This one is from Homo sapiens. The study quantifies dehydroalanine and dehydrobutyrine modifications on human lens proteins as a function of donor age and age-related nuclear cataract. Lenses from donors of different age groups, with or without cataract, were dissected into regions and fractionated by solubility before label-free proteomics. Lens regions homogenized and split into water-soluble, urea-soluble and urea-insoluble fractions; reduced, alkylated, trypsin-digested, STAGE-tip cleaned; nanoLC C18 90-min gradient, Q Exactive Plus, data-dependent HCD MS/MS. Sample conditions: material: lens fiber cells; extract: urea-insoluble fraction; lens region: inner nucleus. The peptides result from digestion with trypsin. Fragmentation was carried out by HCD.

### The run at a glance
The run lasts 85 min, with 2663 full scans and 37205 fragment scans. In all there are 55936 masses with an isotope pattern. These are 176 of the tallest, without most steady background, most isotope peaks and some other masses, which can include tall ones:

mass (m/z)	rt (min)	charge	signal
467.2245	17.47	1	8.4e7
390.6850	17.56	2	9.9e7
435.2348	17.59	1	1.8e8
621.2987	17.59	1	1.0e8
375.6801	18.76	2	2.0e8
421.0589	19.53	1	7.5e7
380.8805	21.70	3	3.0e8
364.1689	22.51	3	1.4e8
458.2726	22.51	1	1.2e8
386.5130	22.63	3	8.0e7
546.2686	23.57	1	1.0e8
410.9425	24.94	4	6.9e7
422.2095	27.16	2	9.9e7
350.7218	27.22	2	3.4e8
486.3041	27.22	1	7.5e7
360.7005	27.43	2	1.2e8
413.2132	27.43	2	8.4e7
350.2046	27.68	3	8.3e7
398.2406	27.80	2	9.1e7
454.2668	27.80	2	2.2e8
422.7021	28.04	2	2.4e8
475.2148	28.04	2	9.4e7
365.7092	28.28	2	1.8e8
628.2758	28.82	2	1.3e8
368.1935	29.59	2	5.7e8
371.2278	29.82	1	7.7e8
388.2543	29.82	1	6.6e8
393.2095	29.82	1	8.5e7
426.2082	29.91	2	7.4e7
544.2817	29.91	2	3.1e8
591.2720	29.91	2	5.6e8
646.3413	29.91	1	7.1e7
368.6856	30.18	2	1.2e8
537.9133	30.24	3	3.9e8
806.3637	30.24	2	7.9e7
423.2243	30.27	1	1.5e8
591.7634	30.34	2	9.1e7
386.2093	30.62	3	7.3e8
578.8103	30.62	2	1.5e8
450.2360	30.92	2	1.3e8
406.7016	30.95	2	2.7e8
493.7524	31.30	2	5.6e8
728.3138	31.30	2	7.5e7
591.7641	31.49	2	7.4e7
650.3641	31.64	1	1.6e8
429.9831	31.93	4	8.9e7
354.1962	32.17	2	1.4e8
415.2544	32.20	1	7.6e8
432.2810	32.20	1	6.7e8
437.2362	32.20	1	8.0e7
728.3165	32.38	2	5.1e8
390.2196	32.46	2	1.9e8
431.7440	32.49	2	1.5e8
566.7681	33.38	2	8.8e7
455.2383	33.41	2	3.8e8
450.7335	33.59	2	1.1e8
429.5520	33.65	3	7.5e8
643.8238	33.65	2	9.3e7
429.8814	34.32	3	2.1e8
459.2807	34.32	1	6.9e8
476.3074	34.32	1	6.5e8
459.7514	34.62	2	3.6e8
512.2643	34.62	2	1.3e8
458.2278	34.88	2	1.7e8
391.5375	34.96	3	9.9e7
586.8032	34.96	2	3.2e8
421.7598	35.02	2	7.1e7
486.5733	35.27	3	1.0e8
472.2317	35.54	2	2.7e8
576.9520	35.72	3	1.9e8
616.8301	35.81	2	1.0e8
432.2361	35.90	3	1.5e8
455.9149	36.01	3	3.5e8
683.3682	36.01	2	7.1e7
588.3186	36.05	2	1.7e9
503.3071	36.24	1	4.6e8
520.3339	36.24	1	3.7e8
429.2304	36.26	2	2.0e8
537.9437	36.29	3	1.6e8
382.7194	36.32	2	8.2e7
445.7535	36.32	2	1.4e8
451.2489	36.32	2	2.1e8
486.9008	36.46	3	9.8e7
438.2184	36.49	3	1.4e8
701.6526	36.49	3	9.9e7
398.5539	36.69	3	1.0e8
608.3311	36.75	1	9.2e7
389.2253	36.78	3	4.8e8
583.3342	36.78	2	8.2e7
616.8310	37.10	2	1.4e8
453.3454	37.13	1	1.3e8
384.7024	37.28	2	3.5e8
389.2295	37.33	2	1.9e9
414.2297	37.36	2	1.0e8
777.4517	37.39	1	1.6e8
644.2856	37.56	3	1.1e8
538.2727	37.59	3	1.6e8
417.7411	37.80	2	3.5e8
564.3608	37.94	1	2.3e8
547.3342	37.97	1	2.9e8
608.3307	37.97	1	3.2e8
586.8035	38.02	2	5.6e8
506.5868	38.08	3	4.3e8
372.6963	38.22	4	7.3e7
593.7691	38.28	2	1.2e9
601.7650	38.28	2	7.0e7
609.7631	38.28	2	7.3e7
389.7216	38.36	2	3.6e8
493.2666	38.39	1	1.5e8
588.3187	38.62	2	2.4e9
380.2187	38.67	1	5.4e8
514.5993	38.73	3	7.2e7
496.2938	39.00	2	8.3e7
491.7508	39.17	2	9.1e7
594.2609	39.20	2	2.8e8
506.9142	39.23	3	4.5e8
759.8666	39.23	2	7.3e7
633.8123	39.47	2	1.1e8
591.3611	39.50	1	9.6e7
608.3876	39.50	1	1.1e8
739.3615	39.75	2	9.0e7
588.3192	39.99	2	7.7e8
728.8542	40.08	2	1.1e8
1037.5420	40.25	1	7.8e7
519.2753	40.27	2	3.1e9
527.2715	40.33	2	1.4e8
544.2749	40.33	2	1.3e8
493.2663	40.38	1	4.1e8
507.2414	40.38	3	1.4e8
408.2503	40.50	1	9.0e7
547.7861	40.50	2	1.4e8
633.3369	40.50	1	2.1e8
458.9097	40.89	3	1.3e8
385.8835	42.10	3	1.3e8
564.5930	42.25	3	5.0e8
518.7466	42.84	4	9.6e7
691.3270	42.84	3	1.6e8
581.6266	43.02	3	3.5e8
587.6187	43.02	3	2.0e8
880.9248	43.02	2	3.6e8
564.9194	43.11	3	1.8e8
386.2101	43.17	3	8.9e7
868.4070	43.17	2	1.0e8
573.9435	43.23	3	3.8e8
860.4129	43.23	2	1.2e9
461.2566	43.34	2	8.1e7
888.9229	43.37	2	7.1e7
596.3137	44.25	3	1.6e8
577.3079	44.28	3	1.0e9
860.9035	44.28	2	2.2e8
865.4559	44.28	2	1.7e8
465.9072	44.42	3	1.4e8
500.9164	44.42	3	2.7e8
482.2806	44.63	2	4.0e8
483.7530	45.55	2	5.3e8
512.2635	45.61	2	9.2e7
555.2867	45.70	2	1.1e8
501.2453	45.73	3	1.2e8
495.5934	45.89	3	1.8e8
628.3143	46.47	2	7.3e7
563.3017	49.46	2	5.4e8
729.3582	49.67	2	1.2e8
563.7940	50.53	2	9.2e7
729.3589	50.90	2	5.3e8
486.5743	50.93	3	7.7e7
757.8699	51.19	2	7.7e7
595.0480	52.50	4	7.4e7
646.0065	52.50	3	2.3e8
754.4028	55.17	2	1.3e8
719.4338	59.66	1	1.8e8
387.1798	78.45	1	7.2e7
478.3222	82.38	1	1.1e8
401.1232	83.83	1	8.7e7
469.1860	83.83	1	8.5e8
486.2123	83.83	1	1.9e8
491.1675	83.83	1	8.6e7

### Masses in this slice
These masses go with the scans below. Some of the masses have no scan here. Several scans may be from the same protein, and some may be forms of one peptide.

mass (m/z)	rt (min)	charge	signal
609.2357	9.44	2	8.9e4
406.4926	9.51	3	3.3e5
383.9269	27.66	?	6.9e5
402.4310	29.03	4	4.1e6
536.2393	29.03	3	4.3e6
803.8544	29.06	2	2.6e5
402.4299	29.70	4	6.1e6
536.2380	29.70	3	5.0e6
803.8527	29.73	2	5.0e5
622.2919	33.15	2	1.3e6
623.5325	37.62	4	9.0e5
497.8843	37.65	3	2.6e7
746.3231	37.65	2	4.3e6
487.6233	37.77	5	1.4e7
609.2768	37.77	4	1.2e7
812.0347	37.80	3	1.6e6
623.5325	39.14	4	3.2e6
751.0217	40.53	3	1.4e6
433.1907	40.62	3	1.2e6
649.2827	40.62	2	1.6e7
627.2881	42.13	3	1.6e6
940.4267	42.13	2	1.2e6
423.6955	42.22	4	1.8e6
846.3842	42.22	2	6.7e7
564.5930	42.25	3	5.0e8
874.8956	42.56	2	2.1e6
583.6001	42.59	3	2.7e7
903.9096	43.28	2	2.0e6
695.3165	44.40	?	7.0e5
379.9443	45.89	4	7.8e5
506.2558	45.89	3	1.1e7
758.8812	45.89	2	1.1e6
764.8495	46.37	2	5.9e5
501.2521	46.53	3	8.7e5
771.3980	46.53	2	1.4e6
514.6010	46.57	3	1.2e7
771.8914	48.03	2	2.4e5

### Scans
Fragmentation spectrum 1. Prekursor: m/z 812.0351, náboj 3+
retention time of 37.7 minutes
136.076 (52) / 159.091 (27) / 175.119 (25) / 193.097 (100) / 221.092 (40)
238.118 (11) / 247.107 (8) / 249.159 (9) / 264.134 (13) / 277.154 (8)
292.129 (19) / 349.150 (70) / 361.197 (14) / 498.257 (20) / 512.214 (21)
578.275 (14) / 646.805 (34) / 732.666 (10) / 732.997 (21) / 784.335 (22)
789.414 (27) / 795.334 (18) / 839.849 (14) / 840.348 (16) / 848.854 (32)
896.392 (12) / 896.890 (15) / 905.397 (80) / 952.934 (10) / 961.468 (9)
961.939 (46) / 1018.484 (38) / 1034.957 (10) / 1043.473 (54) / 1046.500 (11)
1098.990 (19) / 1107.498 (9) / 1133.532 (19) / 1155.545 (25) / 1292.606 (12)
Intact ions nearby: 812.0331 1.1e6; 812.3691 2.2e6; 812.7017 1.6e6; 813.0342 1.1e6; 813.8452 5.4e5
Peaks accounted for:
a(2) 193.097
y(14) 2+ 905.397
b(3) 349.150
y(16) 2+ 1043.473
immonium Y 136.076
y(15) 2+ 961.939
b(2) 221.092
y(8) 1018.484
y(10) 2+ 646.805
y(13) 2+ 848.854
y(5) 789.414
immonium W 159.091
y(1) 175.119
y(9) 1155.545
y(12) 2+ 784.335
b(4) 512.214
y(3) 498.257
internal YQ 292.129
y(17)-NH3 2+ 1098.990
y(13)-NH3 2+ 840.348
y(14)-NH3 2+ 896.890
y(9) 2+ 578.275
y(13)-H2O 2+ 839.849
y(2) 361.197
internal YQ-CO 264.134
y(14)-H2O 2+ 896.392
y(10) 1292.606
y(15)-H2O 2+ 952.934
y(16)-NH3 2+ 1034.957
y(7) 961.468
internal YI-CO 249.159
y(17) 2+ 1107.498
internal YI 277.154
First choice: GYQYILEC(cam)DHHGGDYKHWR (prob. 0.99)

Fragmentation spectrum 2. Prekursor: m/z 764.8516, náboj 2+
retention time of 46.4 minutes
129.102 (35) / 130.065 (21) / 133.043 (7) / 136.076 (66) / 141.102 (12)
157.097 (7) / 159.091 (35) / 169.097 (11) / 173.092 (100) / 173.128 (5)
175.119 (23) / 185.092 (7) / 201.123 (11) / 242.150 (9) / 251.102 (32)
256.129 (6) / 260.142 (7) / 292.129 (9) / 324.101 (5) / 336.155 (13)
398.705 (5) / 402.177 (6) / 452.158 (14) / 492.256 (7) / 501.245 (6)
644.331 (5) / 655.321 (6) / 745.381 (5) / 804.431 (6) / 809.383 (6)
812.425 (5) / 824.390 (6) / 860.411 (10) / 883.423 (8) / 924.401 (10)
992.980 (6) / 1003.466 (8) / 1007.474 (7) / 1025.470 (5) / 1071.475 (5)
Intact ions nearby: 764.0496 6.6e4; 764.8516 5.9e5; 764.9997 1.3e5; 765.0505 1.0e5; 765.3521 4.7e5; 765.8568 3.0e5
Peaks accounted for:
y(2) 173.092
immonium Y 136.076
immonium W 159.091
internal C(cam)YQ 452.158
y(3) 336.155
b(2) 242.150
immonium C(cam) 133.043
internal SGAW 402.177
First choice: IQSGAWVC(cam)YQYPG (prob. 0.45)

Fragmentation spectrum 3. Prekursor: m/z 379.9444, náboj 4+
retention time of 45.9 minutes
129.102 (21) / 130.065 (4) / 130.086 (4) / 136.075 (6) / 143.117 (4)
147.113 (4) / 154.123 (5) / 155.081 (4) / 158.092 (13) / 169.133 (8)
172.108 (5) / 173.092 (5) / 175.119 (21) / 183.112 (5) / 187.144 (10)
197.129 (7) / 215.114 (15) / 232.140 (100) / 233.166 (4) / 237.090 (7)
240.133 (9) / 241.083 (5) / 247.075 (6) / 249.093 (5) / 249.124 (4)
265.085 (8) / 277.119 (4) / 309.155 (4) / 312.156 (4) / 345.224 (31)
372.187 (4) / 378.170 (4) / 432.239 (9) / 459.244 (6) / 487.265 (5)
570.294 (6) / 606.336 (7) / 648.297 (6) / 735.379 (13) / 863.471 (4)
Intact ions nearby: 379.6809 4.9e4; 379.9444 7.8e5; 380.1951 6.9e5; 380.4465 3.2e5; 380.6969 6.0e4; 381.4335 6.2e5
Peaks accounted for:
y(2) 232.140
y(3) 345.224
y(1) 175.119
y(2)-NH3 215.114
y(1)-NH3 158.092
y(6) 735.379
y(7) 2+ 432.239
b(2) 265.085
a(2) 237.090
y(5) 606.336
y(9) 2+ 570.294
b(2)-H2O 247.075
y(7) 863.471
internal FE 277.119
internal KEN 372.187
internal FE-CO 249.124
b(3) 378.170
First choice: M(diox)TIFEKENFIGR (prob. 0.85)

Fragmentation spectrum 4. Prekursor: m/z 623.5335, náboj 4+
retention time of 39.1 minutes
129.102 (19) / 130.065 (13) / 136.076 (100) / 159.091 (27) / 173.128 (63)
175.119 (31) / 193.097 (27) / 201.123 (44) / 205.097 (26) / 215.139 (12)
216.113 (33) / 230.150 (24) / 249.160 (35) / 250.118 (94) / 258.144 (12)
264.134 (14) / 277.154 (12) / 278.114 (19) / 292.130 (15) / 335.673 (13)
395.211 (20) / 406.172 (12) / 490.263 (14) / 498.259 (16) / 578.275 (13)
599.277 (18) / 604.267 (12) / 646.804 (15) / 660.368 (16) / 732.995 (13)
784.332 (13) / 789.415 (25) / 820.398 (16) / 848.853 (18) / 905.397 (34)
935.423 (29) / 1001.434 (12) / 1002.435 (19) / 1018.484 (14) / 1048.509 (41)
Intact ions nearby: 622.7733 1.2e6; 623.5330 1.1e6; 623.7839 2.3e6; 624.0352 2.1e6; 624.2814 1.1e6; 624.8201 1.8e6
Against scan 1, the neutral mass is about 57.02 Da heavier. Recurring here: scan 1's y(3), y(5), y(8), y(9) 2+, y(10) 2+, y(12) 2+, y(13) 2+ and y(14) 2+. Moved by the same mass: scan 1's b(2) to 278.114, b(3) to 406.172.
Peaks accounted for:
immonium Y 136.076
a(2) 250.118
internal YI-CO 249.160
y(14) 2+ 905.397
y(1) 175.119
immonium W 159.091
y(5) 789.415
y(5) 2+ 395.211
b(2) 278.114
y(13) 2+ 848.853
y(3) 498.259
internal YQ 292.130
y(10) 2+ 646.804
internal YQ-CO 264.134
y(8) 1018.484
y(12) 2+ 784.332
y(9) 2+ 578.275
b(3) 406.172
internal YI 277.154
First choice: (cam)-GYQYILEC(cam)DHHGGDYKHWR (prob. 0.60)

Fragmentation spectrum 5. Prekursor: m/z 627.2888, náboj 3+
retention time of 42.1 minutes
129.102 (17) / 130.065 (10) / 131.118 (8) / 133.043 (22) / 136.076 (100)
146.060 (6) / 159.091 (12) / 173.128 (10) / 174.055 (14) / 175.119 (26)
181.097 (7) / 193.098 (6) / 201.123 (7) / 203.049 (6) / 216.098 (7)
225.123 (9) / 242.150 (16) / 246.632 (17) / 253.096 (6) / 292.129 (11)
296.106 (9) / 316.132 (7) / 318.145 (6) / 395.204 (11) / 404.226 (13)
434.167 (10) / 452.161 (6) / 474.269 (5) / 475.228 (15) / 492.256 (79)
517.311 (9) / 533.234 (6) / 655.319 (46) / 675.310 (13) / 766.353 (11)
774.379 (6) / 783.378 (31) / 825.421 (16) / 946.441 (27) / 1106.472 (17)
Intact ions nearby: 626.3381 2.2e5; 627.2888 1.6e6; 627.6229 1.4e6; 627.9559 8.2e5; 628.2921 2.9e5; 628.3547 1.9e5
Peaks accounted for:
immonium Y 136.076
y(4) 492.256
y(5) 655.319
y(6) 783.378
y(7) 946.441
y(1) 175.119
immonium C(cam) 133.043
y(4) 2+ 246.632
y(8) 1106.472
b(2) 242.150
y(4)-NH3 475.228
b(6) 675.310
immonium W 159.091
y(6)-NH3 766.353
y(3) 395.204
internal YQ 292.129
internal SGAW(diox) 434.167
b(2)-NH3 225.123
internal QS 216.098
b(7) 774.379
internal C(cam)YQ 452.161
internal W(diox)V 318.145
First choice: IQSGAW(diox)VC(cam)YQYPGYR (prob. 0.85)

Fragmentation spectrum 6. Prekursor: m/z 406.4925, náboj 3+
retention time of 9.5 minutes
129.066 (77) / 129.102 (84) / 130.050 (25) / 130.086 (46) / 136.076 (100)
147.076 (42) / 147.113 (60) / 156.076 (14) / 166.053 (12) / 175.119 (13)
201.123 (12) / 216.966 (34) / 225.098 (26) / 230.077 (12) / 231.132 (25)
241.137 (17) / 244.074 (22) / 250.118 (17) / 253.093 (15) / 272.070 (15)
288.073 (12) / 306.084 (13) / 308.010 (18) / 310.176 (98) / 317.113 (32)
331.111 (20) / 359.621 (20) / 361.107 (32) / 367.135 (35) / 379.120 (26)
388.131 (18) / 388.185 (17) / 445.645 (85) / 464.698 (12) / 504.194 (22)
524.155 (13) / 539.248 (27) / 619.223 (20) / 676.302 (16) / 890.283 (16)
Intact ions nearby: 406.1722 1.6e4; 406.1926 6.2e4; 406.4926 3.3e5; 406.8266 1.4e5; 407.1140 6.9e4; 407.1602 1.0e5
Peaks accounted for:
immonium Y 136.076
y(2) 310.176
b(8)-H2O 2+ 445.645
y(1)-H2O 129.102
y(1) 147.113
y(1)-NH3 130.086
y(2)-NH3 2+ 147.076
internal HGGD 367.135
y(5) 539.248
internal DH-CO 225.098
b(6)-H2O 2+ 359.621
b(5)-H2O 2+ 331.111
b(7)-H2O 2+ 388.131
y(6) 676.302
b(8)-H2O 890.283
b(2)-H2O 272.070
internal DH 253.093
b(4)-H2O 524.155
y(8) 2+ 464.698
internal GGD 230.077
First choice: EC(cam)DHHGGDYK (prob. 0.99)

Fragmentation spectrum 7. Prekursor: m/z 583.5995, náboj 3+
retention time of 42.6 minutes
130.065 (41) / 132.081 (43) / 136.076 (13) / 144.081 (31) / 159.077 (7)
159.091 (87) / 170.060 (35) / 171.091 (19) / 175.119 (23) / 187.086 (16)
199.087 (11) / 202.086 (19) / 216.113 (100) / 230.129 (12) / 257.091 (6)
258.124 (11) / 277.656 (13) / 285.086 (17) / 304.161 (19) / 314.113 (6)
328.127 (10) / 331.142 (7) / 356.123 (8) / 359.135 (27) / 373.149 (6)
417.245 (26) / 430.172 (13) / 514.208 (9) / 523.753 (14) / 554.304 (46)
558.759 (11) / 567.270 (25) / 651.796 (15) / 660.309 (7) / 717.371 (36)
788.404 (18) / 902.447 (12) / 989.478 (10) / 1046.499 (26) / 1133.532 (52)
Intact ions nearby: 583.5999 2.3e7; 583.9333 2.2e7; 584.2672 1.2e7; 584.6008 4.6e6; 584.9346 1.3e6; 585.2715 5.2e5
Peaks accounted for:
immonium W 159.091
y(10) 1133.532
y(4) 554.304
y(5) 717.371
b(2) 359.135
y(3) 417.245
y(9) 1046.499
y(10) 2+ 567.270
y(1) 175.119
y(2) 304.161
y(6) 788.404
y(11)-NH3 2+ 651.796
y(9) 2+ 523.753
immonium Y 136.076
b(3) 430.172
y(4) 2+ 277.656
y(7) 902.447
internal AW-CO 230.129
y(10)-NH3 2+ 558.759
internal AW 258.124
y(8) 989.478
y(11) 2+ 660.309
a(2) 331.142
First choice: WD(cam)AWSGSNAYHIER (prob. 0.40); else (cam)-WDAWSGSNAYHIER (prob. 0.30)
Too few site-determining ions to place the modification firmly.

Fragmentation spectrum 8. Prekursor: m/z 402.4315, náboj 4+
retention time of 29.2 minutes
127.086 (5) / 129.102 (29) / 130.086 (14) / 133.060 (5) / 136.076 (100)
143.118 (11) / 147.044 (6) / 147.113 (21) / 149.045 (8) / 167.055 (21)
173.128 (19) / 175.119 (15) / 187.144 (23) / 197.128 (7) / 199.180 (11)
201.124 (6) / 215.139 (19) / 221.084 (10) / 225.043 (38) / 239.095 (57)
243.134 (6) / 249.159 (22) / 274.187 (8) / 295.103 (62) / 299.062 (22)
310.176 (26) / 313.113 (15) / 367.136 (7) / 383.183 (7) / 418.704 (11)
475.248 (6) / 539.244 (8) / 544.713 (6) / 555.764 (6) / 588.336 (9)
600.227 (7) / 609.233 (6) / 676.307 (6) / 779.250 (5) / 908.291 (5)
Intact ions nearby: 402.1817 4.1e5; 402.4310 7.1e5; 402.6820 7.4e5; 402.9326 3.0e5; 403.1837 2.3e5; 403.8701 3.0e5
Against scan 6, the neutral mass is about 389.24 Da heavier. Shared peaks include scan 6's y(1), y(2), y(5) and y(6).
Peaks accounted for:
immonium Y 136.076
y(1)-H2O 129.102
y(2) 310.176
a(2) 249.159
y(1) 147.113
y(1)-NH3 130.086
y(5) 539.244
y(10)-H2O 2+ 600.227
internal HGGD 367.136
y(10) 2+ 609.233
y(9) 2+ 544.713
y(6) 676.307
First choice: YILEC(cam)DHHGGDYK (prob. 0.99)

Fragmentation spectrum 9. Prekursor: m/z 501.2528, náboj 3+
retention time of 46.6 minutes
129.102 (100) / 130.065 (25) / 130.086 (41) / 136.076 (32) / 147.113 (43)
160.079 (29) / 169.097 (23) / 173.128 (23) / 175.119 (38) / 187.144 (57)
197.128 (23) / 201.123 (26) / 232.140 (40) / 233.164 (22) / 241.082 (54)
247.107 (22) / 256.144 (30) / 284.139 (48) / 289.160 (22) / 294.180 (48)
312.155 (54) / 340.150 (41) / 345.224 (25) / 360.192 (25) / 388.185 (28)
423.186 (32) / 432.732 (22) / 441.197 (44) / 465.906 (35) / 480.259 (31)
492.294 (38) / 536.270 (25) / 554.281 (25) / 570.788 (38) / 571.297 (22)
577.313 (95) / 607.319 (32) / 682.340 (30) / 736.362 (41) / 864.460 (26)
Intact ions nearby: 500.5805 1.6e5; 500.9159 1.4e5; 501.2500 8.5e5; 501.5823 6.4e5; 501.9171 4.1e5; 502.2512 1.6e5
Against scan 3, this peptide measures about 15.01 Da lighter. Recurring here: scan 3's y(1), y(2) and y(3).
Peaks accounted for:
y(6) 736.362
y(2) 232.140
y(1) 175.119
y(4) 492.294
y(9) 2+ 570.788
y(5) 607.319
y(7) 864.460
y(3) 345.224
y(7) 2+ 432.732
First choice: M(ox)TIFEKEN(deam)FIGR (prob. 0.99)

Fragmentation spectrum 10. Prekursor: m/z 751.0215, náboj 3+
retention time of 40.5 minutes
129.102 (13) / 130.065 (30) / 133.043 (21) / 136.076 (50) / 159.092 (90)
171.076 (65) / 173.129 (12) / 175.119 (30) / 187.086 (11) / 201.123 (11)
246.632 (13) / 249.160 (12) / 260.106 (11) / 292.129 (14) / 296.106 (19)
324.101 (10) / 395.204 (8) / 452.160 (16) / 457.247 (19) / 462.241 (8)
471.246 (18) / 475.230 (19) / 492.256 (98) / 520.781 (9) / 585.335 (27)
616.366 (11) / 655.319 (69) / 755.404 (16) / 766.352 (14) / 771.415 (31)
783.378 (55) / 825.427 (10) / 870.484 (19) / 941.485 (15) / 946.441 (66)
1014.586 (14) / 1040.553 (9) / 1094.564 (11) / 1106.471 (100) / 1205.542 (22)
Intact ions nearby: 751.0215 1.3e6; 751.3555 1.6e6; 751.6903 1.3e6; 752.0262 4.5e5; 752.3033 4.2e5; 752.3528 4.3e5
Relative to scan 5, the neutral mass is about 371.20 Da heavier. The peaks in common include scan 5's y(1), y(3), y(4), y(4) 2+, y(5), y(6), y(7) and y(8).
Peaks accounted for:
y(8) 1106.471
y(4) 492.256
immonium W 159.092
y(5) 655.319
y(7) 946.441
y(6) 783.378
immonium Y 136.076
y(1) 175.119
y(9) 1205.542
immonium C(cam) 133.043
internal C(cam)Y-CO 296.106
y(4)-NH3 475.230
internal C(cam)YQ 452.160
internal YQ 292.129
y(6)-NH3 766.352
y(4) 2+ 246.632
internal VC(cam) 260.106
internal C(cam)Y 324.101
y(3) 395.204
First choice: GSMKIQSGAWVC(cam)YQYPGYR (prob. 0.90)

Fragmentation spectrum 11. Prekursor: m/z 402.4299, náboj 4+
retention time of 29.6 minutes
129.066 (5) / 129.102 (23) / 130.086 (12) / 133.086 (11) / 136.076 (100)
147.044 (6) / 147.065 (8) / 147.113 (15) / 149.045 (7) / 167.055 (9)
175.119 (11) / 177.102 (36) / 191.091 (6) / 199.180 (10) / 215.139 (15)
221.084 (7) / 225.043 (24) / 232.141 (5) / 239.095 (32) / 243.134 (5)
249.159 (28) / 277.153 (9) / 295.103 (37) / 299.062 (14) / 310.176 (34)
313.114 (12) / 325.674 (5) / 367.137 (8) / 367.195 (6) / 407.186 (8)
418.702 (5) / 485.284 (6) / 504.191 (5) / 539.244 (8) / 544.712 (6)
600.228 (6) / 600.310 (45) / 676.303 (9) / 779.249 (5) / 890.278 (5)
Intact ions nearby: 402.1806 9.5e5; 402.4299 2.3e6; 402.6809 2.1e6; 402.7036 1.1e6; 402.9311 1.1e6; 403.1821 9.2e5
The same precursor as scan 8 and at about the same time. The peaks in common include scan 8's y(1), y(2), y(5), y(6) and y(9) 2+.
Peaks accounted for:
immonium Y 136.076
y(2) 310.176
a(2) 249.159
y(1)-H2O 129.102
y(1) 147.113
y(1)-NH3 130.086
b(2) 277.153
y(6) 676.303
y(7) 2+ 407.186
y(5) 539.244
internal HGGD 367.137
y(9) 2+ 544.712
y(10)-H2O 2+ 600.228
First choice: YILEC(cam)DHHGGDYK (prob. 0.99)

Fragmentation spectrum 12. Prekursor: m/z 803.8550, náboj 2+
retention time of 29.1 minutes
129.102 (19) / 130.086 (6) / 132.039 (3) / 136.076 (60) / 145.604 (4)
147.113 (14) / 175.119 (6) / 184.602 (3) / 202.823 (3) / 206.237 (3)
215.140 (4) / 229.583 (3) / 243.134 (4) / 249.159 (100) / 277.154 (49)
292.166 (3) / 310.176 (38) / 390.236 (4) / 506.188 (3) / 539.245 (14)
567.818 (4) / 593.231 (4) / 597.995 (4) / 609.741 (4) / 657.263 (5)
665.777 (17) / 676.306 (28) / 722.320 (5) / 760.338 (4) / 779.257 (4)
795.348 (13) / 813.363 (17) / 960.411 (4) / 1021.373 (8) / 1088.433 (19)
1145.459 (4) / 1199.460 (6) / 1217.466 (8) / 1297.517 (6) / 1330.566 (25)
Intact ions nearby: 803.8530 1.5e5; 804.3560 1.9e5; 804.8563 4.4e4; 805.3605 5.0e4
Same neutral mass as scan 8, in a different charge state and at about the same time. Shared peaks include scan 8's y(1), y(2), y(5) and y(6).
Peaks accounted for:
a(2) 249.159
immonium Y 136.076
b(2) 277.154
y(2) 310.176
y(6) 676.306
y(9) 1088.433
y(1)-H2O 129.102
y(11) 2+ 665.777
y(7) 813.363
y(5) 539.245
y(1) 147.113
y(10) 1217.466
y(1)-NH3 130.086
y(10)-H2O 1199.460
b(11) 1297.517
y(12) 2+ 722.320
y(11)-NH3 2+ 657.263
internal LE-CO 215.140
b(3) 390.236
internal LE 243.134
y(2)-H2O 292.166
First choice: YILEC(cam)DHHGGDYK (prob. 0.99)

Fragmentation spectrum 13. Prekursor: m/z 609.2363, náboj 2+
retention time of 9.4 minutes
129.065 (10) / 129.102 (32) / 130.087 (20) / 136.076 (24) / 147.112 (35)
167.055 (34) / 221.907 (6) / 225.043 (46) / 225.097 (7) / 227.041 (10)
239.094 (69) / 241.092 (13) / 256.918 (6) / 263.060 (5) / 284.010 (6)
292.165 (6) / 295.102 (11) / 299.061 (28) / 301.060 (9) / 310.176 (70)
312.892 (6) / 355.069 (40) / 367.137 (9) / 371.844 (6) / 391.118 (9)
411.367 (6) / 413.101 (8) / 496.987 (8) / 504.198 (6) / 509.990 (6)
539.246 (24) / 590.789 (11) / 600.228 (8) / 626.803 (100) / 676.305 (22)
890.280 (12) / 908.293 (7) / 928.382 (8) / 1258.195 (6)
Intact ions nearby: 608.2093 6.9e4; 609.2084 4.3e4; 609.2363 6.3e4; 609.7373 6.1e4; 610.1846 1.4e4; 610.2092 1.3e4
Same neutral mass as scan 6, in a different charge state and at about the same time. The peaks in common include that scan's y(1), y(2), y(5) and y(6).
Peaks accounted for:
y(2) 310.176
y(1) 147.112
y(1)-H2O 129.102
y(5) 539.246
immonium Y 136.076
y(6) 676.305
y(1)-NH3 130.087
b(8)-H2O 890.280
internal HGGD 367.137
y(8) 928.382
p-H2O 2+ 600.228
b(8) 908.293
y(2)-H2O 292.165
First choice: EC(cam)DHHGGDYK (prob. 0.99)

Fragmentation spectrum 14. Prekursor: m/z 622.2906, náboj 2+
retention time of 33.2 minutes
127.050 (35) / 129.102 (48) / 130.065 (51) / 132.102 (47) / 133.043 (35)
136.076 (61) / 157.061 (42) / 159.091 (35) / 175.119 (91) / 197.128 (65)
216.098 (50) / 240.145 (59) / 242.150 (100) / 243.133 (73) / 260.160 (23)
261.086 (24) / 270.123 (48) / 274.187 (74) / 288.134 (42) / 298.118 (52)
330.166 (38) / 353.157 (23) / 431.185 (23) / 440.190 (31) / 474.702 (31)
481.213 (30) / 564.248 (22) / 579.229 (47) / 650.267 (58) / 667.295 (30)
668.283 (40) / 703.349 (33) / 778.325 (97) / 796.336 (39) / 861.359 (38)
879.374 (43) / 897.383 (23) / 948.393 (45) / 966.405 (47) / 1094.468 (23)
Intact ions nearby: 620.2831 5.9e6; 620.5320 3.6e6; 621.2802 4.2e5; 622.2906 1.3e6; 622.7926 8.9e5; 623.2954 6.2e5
Peaks accounted for:
y(2)-H2O 242.150
b(7)-H2O 778.325
y(2)-NH3 243.133
b(6)-H2O 650.267
b(2)-H2O 298.118
internal SQ 216.098
b(5)-H2O 579.229
b(9)-H2O 966.405
y(1) 132.102
b(8)-H2O 879.374
a(2) 288.134
b(6) 668.283
b(7) 796.336
y(3)-NH3 330.166
immonium W 159.091
b(8)-H2O 2+ 440.190
y(2) 260.160
b(10)-H2O 1094.468
b(8) 897.383
internal GSHA 353.157
First choice: EWGSHAQTSQI (prob. 0.99)

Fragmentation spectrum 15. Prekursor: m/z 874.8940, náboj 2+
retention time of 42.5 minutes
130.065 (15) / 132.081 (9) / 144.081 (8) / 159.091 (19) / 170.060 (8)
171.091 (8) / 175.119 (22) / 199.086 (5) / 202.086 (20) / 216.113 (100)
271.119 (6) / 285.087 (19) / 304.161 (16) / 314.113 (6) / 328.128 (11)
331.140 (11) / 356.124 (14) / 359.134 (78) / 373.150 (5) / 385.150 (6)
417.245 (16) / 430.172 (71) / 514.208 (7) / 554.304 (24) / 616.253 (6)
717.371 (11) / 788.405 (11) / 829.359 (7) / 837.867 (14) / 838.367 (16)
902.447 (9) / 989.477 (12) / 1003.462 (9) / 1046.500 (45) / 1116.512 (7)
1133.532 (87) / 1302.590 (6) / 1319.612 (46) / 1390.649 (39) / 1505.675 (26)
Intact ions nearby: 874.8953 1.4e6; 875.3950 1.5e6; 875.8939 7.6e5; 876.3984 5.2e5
Peaks accounted for:
a(1) 216.113
y(10) 1133.532
b(2) 359.134
b(3) 430.172
y(11) 1319.612
y(9) 1046.500
y(12) 1390.649
y(13) 1505.675
y(4) 554.304
y(1) 175.119
immonium W 159.091
y(2) 304.161
y(3) 417.245
y(8) 989.477
y(5) 717.371
y(6) 788.405
a(2) 331.140
y(7) 902.447
y(10)-NH3 1116.512
y(11)-NH3 1302.590
b(4) 616.253
internal DAW 373.150
First choice: (cam)-WDAWSGSNAYHIER (prob. 0.90)

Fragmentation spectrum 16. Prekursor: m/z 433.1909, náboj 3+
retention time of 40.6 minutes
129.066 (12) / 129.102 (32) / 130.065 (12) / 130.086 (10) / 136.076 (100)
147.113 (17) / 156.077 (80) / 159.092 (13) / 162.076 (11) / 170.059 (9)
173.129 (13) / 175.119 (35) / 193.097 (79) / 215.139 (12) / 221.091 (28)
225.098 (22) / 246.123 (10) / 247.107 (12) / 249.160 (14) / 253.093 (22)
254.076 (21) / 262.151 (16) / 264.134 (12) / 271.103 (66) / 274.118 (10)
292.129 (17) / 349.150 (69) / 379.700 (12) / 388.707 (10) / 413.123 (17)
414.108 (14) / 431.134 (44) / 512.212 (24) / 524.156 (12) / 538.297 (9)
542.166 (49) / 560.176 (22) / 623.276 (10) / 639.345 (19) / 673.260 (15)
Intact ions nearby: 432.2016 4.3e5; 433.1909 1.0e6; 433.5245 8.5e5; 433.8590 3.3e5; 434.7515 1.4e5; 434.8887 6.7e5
Against scan 1, this peptide measures about 1136.53 Da lighter. The peaks in common include scan 1's b(2), b(3) and b(4). Moved by the same mass: scan 1's y(10) to 156.077 (y(1) here).
Peaks accounted for:
immonium Y 136.076
y(1) 156.077
a(2) 193.097
b(3) 349.150
y(2) 271.103
y(4)-H2O 542.166
y(3) 431.134
b(2) 221.091
b(4) 512.212
y(2)-H2O 253.093
y(4) 560.176
internal YQ 292.129
y(3)-H2O 413.123
y(5) 673.260
internal YQ-CO 264.134
First choice: GYQYILEC(cam)DH (prob. 0.99)

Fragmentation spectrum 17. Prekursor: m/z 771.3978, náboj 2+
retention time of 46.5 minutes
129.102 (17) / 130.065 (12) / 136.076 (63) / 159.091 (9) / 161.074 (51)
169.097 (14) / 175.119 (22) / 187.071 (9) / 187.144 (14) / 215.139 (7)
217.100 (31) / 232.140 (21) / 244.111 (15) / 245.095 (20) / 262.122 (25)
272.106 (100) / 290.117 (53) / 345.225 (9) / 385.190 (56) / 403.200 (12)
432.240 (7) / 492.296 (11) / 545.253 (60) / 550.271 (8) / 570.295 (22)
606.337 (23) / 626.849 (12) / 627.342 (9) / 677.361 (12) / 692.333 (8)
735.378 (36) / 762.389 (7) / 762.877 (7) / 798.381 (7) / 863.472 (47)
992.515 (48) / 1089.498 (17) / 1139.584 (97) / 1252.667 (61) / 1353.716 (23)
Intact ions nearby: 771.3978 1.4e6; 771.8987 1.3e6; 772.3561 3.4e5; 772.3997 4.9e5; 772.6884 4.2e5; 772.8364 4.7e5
Compared with scan 3, this peptide measures about 25.03 Da heavier. Recurring here: scan 3's y(1), y(2), y(3), y(5), y(6), y(7), y(7) 2+ and y(9) 2+. Moved by the same mass: that scan's b(2) to 290.117, b(3) to 403.200.
Peaks accounted for:
b(2)-H2O 272.106
y(9) 1139.584
y(10) 1252.667
b(3)-H2O 385.190
b(2) 290.117
a(1) 161.074
y(8) 992.515
y(7) 863.472
y(6) 735.378
a(2) 262.122
y(5) 606.337
y(11) 1353.716
y(1) 175.119
y(9) 2+ 570.295
y(2) 232.140
internal TI-CO 187.144
y(11) 2+ 677.361
b(3) 403.200
y(4) 492.296
y(3) 345.225
b(4) 550.271
p-NH3 2+ 762.877
p-H2O 2+ 762.389
internal TI 215.139
y(7) 2+ 432.240
First choice: (cam)-MTIFEKENFIGR (prob. 0.85); else M(cam)TIFEKENFIGR (prob. 0.05)
Too few site-determining ions to place the modification firmly.

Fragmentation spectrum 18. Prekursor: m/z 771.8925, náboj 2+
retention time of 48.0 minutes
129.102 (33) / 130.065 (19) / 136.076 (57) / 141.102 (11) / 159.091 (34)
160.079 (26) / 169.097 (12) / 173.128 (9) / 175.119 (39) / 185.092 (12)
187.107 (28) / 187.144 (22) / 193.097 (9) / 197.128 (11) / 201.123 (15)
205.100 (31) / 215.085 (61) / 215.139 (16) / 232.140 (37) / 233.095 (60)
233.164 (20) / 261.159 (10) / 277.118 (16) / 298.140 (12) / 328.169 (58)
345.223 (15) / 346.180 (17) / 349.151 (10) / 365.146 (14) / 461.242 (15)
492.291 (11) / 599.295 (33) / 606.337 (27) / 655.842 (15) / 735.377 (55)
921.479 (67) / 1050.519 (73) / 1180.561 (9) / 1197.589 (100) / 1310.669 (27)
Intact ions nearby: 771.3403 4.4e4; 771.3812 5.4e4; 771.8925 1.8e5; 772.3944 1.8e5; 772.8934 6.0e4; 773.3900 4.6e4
Against scan 17, the neutral mass is about 0.99 Da heavier. Shared peaks include that scan's y(1), y(2), y(3), y(4), y(5) and y(6).
Peaks accounted for:
y(9) 1197.589
y(8) 1050.519
y(7) 921.479
b(2)-H2O 215.085
b(2) 233.095
b(3)-H2O 328.169
y(6) 735.377
y(1) 175.119
y(2) 232.140
y(9) 2+ 599.295
a(2) 205.100
y(5) 606.337
y(10) 1310.669
internal TI-CO 187.144
internal IF-CO 233.164
b(3) 346.180
internal FE 277.118
internal TI 215.139
y(7) 2+ 461.242
y(10) 2+ 655.842
y(3) 345.223
internal TI-H2O 197.128
y(4) 492.291
internal IF 261.159
y(9)-NH3 1180.561
First choice: MTIFEK(cm)ENFIGR (prob. 0.75)

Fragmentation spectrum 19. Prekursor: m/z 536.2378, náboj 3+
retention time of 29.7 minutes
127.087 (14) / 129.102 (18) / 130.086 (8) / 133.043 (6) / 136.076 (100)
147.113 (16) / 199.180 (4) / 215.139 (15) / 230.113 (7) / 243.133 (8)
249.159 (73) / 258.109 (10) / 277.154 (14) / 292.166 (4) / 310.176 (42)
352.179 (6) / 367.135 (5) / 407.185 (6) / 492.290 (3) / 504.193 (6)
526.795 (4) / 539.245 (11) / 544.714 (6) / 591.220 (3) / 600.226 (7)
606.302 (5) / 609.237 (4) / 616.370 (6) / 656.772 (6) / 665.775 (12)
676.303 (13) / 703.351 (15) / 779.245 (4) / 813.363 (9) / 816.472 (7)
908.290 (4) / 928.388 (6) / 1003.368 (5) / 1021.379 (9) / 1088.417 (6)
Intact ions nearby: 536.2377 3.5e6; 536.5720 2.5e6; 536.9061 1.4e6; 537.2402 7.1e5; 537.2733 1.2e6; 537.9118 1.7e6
The same neutral mass as scan 11, at another charge and at about the same time. Shared peaks include scan 11's b(2), y(1), y(2), y(5), y(6), y(7) 2+ and y(9) 2+.
Peaks accounted for:
immonium Y 136.076
a(2) 249.159
y(2) 310.176
y(1)-H2O 129.102
y(1) 147.113
internal LE-CO 215.139
b(2) 277.154
y(6) 676.303
y(11) 2+ 665.775
y(5) 539.245
y(7) 813.363
y(1)-NH3 130.086
internal LE 243.133
y(10)-H2O 2+ 600.226
y(9) 2+ 544.714
y(9) 1088.417
y(8) 928.388
immonium C(cam) 133.043
y(7) 2+ 407.185
y(11)-H2O 2+ 656.772
internal HGGD 367.135
y(10) 2+ 609.237
y(2)-H2O 292.166
First choice: YILEC(cam)DHHGGDYK (prob. 0.99)

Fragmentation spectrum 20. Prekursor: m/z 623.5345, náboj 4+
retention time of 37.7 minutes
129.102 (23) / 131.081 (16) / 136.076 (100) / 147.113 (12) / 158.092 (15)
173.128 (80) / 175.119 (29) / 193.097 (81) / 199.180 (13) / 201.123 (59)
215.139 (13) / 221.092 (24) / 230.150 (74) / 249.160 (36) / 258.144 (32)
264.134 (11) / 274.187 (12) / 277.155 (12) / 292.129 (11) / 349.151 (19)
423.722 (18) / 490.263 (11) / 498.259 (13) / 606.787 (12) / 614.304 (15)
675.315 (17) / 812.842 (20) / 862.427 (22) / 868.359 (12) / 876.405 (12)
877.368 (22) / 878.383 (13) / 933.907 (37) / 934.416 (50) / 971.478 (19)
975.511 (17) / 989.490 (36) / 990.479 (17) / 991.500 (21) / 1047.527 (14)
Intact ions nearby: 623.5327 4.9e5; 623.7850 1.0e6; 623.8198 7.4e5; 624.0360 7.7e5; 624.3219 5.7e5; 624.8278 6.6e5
Relative to scan 1, the neutral mass is about 57.03 Da heavier. The peaks in common include scan 1's b(2), b(3), y(1) and y(3). Moved by the same mass, divided by the ion's charge: that scan's y(9) 2+ to 606.787, y(10) 2+ to 675.315, y(12) 2+ to 812.842, y(13) 2+ to 877.368, y(14) 2+ to 933.907.
Peaks accounted for:
immonium Y 136.076
a(2) 193.097
y(14) 2+ isotope 934.416
y(14) 2+ 933.907
y(1) 175.119
b(2) 221.092
y(13) 2+ 877.368
y(12) 2+ 812.842
b(3) 349.151
y(5) 2+ 423.722
y(10) 2+ 675.315
y(1)-NH3 158.092
y(3) 498.259
y(9) 2+ 606.787
y(13)-H2O 2+ 868.359
First choice: GYQYILEC(cam)DHHGGDYK(cam)HWR (prob. 0.60); else GYQYILEC(cam)DHH(cam)GGDYKHWR (prob. 0.05)
Too few site-determining ions to place the modification firmly.

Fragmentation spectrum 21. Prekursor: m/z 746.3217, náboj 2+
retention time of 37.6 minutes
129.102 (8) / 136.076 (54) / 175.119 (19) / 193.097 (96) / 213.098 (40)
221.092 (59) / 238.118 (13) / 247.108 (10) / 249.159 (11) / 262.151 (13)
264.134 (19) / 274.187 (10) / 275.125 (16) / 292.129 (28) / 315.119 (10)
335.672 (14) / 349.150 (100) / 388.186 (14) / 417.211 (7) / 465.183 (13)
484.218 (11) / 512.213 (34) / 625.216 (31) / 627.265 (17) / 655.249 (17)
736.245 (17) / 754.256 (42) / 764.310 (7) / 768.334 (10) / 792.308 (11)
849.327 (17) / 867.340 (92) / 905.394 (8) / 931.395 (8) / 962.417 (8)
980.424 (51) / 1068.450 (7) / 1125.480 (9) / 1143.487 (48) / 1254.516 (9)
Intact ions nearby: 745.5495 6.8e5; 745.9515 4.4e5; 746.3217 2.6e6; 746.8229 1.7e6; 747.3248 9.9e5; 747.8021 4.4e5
Relative to scan 16, this peptide measures about 194.08 Da heavier. The peaks in common include scan 16's b(2), b(3) and b(4). Moved by the same mass: scan 16's y(2) to 465.183 (y(4) here), y(3) to 625.216 (y(5) here), y(4) to 754.256 (y(6) here), y(5) to 867.340 (y(7) here).
Peaks accounted for:
b(3) 349.150
a(2) 193.097
y(7) 867.340
b(2) 221.092
immonium Y 136.076
y(8) 980.424
y(9) 1143.487
y(6) 754.256
y(2) 213.098
b(4) 512.213
y(5) 625.216
internal YQ 292.129
internal YQ-CO 264.134
y(7)-H2O 849.327
y(10)-H2O 2+ 627.265
y(6)-H2O 736.245
internal HH 275.125
y(4) 465.183
a(4) 484.218
y(10)-NH3 1254.516
y(9)-H2O 1125.480
y(8)-H2O 962.417
First choice: GYQYILEC(cam)DHHG (prob. 0.99)

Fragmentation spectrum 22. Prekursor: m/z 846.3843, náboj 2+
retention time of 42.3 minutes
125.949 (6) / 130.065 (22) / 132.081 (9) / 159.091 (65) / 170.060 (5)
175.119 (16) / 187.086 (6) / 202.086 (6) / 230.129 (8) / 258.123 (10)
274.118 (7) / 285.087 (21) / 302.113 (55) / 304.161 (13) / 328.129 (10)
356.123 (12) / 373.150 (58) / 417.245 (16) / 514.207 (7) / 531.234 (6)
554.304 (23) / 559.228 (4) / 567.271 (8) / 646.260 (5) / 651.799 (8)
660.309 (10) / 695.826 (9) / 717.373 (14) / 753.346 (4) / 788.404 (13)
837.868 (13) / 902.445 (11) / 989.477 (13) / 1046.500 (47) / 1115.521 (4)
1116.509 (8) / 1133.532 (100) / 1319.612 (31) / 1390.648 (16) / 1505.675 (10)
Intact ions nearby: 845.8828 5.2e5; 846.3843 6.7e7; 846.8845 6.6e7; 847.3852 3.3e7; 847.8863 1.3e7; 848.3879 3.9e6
Compared with scan 15, the neutral mass is about 57.02 Da lighter. Shared peaks include scan 15's y(6), y(7), y(8), y(9), y(10), y(11), y(12) and y(13). Shifted by that mass: that scan's b(2) to 302.113, b(3) to 373.150, b(4) to 559.228.
Peaks accounted for:
y(10) 1133.532
immonium W 159.091
b(3) 373.150
b(2) 302.113
y(9) 1046.500
y(11) 1319.612
y(4) 554.304
y(3) 417.245
y(12) 1390.648
y(1) 175.119
y(5) 717.373
p-NH3 2+ 837.868
y(8) 989.477
y(6) 788.404
y(2) 304.161
y(7) 902.445
y(11) 2+ 660.309
y(13) 1505.675
internal AW 258.123
y(12) 2+ 695.826
y(10)-NH3 1116.509
internal AW-CO 230.129
y(10) 2+ 567.271
y(11)-NH3 2+ 651.799
a(2) 274.118
a(4) 531.234
b(5) 646.260
y(10)-H2O 1115.521
b(4) 559.228
y(13) 2+ 753.346
First choice: WDAWSGSNAYHIER (prob. 0.99)

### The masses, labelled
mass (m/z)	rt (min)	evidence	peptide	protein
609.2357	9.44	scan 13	EC(cam)DHHGGDYK	CRYBA1
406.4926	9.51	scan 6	EC(cam)DHHGGDYK	CRYBA1
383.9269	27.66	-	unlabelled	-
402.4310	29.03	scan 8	YILEC(cam)DHHGGDYK	CRYBA1
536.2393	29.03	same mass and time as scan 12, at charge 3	YILEC(cam)DHHGGDYK	CRYBA1
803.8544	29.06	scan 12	YILEC(cam)DHHGGDYK	CRYBA1
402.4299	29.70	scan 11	YILEC(cam)DHHGGDYK	CRYBA1
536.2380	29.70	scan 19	YILEC(cam)DHHGGDYK	CRYBA1
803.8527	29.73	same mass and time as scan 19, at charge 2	YILEC(cam)DHHGGDYK	CRYBA1
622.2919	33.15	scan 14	EWGSHAQTSQI	CRYBA1
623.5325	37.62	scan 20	GYQYILEC(cam)DHHGGDYK(cam)HWR (uncertain)	CRYBA1, if the peptide is right
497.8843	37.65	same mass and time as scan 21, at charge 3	GYQYILEC(cam)DHHG	CRYBA1
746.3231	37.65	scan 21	GYQYILEC(cam)DHHG	CRYBA1
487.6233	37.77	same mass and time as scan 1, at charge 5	GYQYILEC(cam)DHHGGDYKHWR	CRYBA1
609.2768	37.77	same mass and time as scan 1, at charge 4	GYQYILEC(cam)DHHGGDYKHWR	CRYBA1
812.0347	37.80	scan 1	GYQYILEC(cam)DHHGGDYKHWR	CRYBA1
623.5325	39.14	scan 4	(cam)-GYQYILEC(cam)DHHGGDYKHWR (uncertain)	CRYBA1, if the peptide is right
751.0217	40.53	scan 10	GSMKIQSGAWVC(cam)YQYPGYR	CRYBA1
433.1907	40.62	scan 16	GYQYILEC(cam)DH	CRYBA1
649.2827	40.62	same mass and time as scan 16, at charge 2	GYQYILEC(cam)DH	CRYBA1
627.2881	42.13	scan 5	IQSGAW(diox)VC(cam)YQYPGYR	CRYBA1
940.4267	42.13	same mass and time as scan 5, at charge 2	IQSGAW(diox)VC(cam)YQYPGYR	CRYBA1
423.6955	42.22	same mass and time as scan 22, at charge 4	WDAWSGSNAYHIER	CRYBA1
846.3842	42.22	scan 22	WDAWSGSNAYHIER	CRYBA1
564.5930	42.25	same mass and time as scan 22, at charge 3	WDAWSGSNAYHIER	CRYBA1
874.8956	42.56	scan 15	(cam)-WDAWSGSNAYHIER	CRYBA1
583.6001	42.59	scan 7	WD(cam)AWSGSNAYHIER (only a guess)	CRYBA1, if the peptide is right
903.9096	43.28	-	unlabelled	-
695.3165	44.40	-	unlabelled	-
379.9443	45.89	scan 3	M(diox)TIFEKENFIGR	CRYBA1
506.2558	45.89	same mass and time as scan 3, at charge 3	M(diox)TIFEKENFIGR	CRYBA1
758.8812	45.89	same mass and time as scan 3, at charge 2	M(diox)TIFEKENFIGR	CRYBA1
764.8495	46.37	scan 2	IQSGAWVC(cam)YQYPG (only a guess)	CRYBA1, if the peptide is right
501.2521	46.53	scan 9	M(ox)TIFEKEN(deam)FIGR	CRYBA1
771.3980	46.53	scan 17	(cam)-MTIFEKENFIGR (site uncertain)	CRYBA1
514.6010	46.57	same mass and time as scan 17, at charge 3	(cam)-MTIFEKENFIGR (site uncertain)	CRYBA1
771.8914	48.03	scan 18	MTIFEK(cm)ENFIGR (uncertain)	CRYBA1, if the peptide is right

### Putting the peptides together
- Scans 1, 3, 5, 6, 8, 9, 10, 11, 12, 13, 14, 15, 16, 17, 19, 21 and 22: 10 peptides of Beta-crystallin A3 (CRYBA1, P05813). These scans cover residues 96-109, 126-137 and 159-207 of its 215 residues. Scans 2, 4, 7, 18 and 20 may belong here too.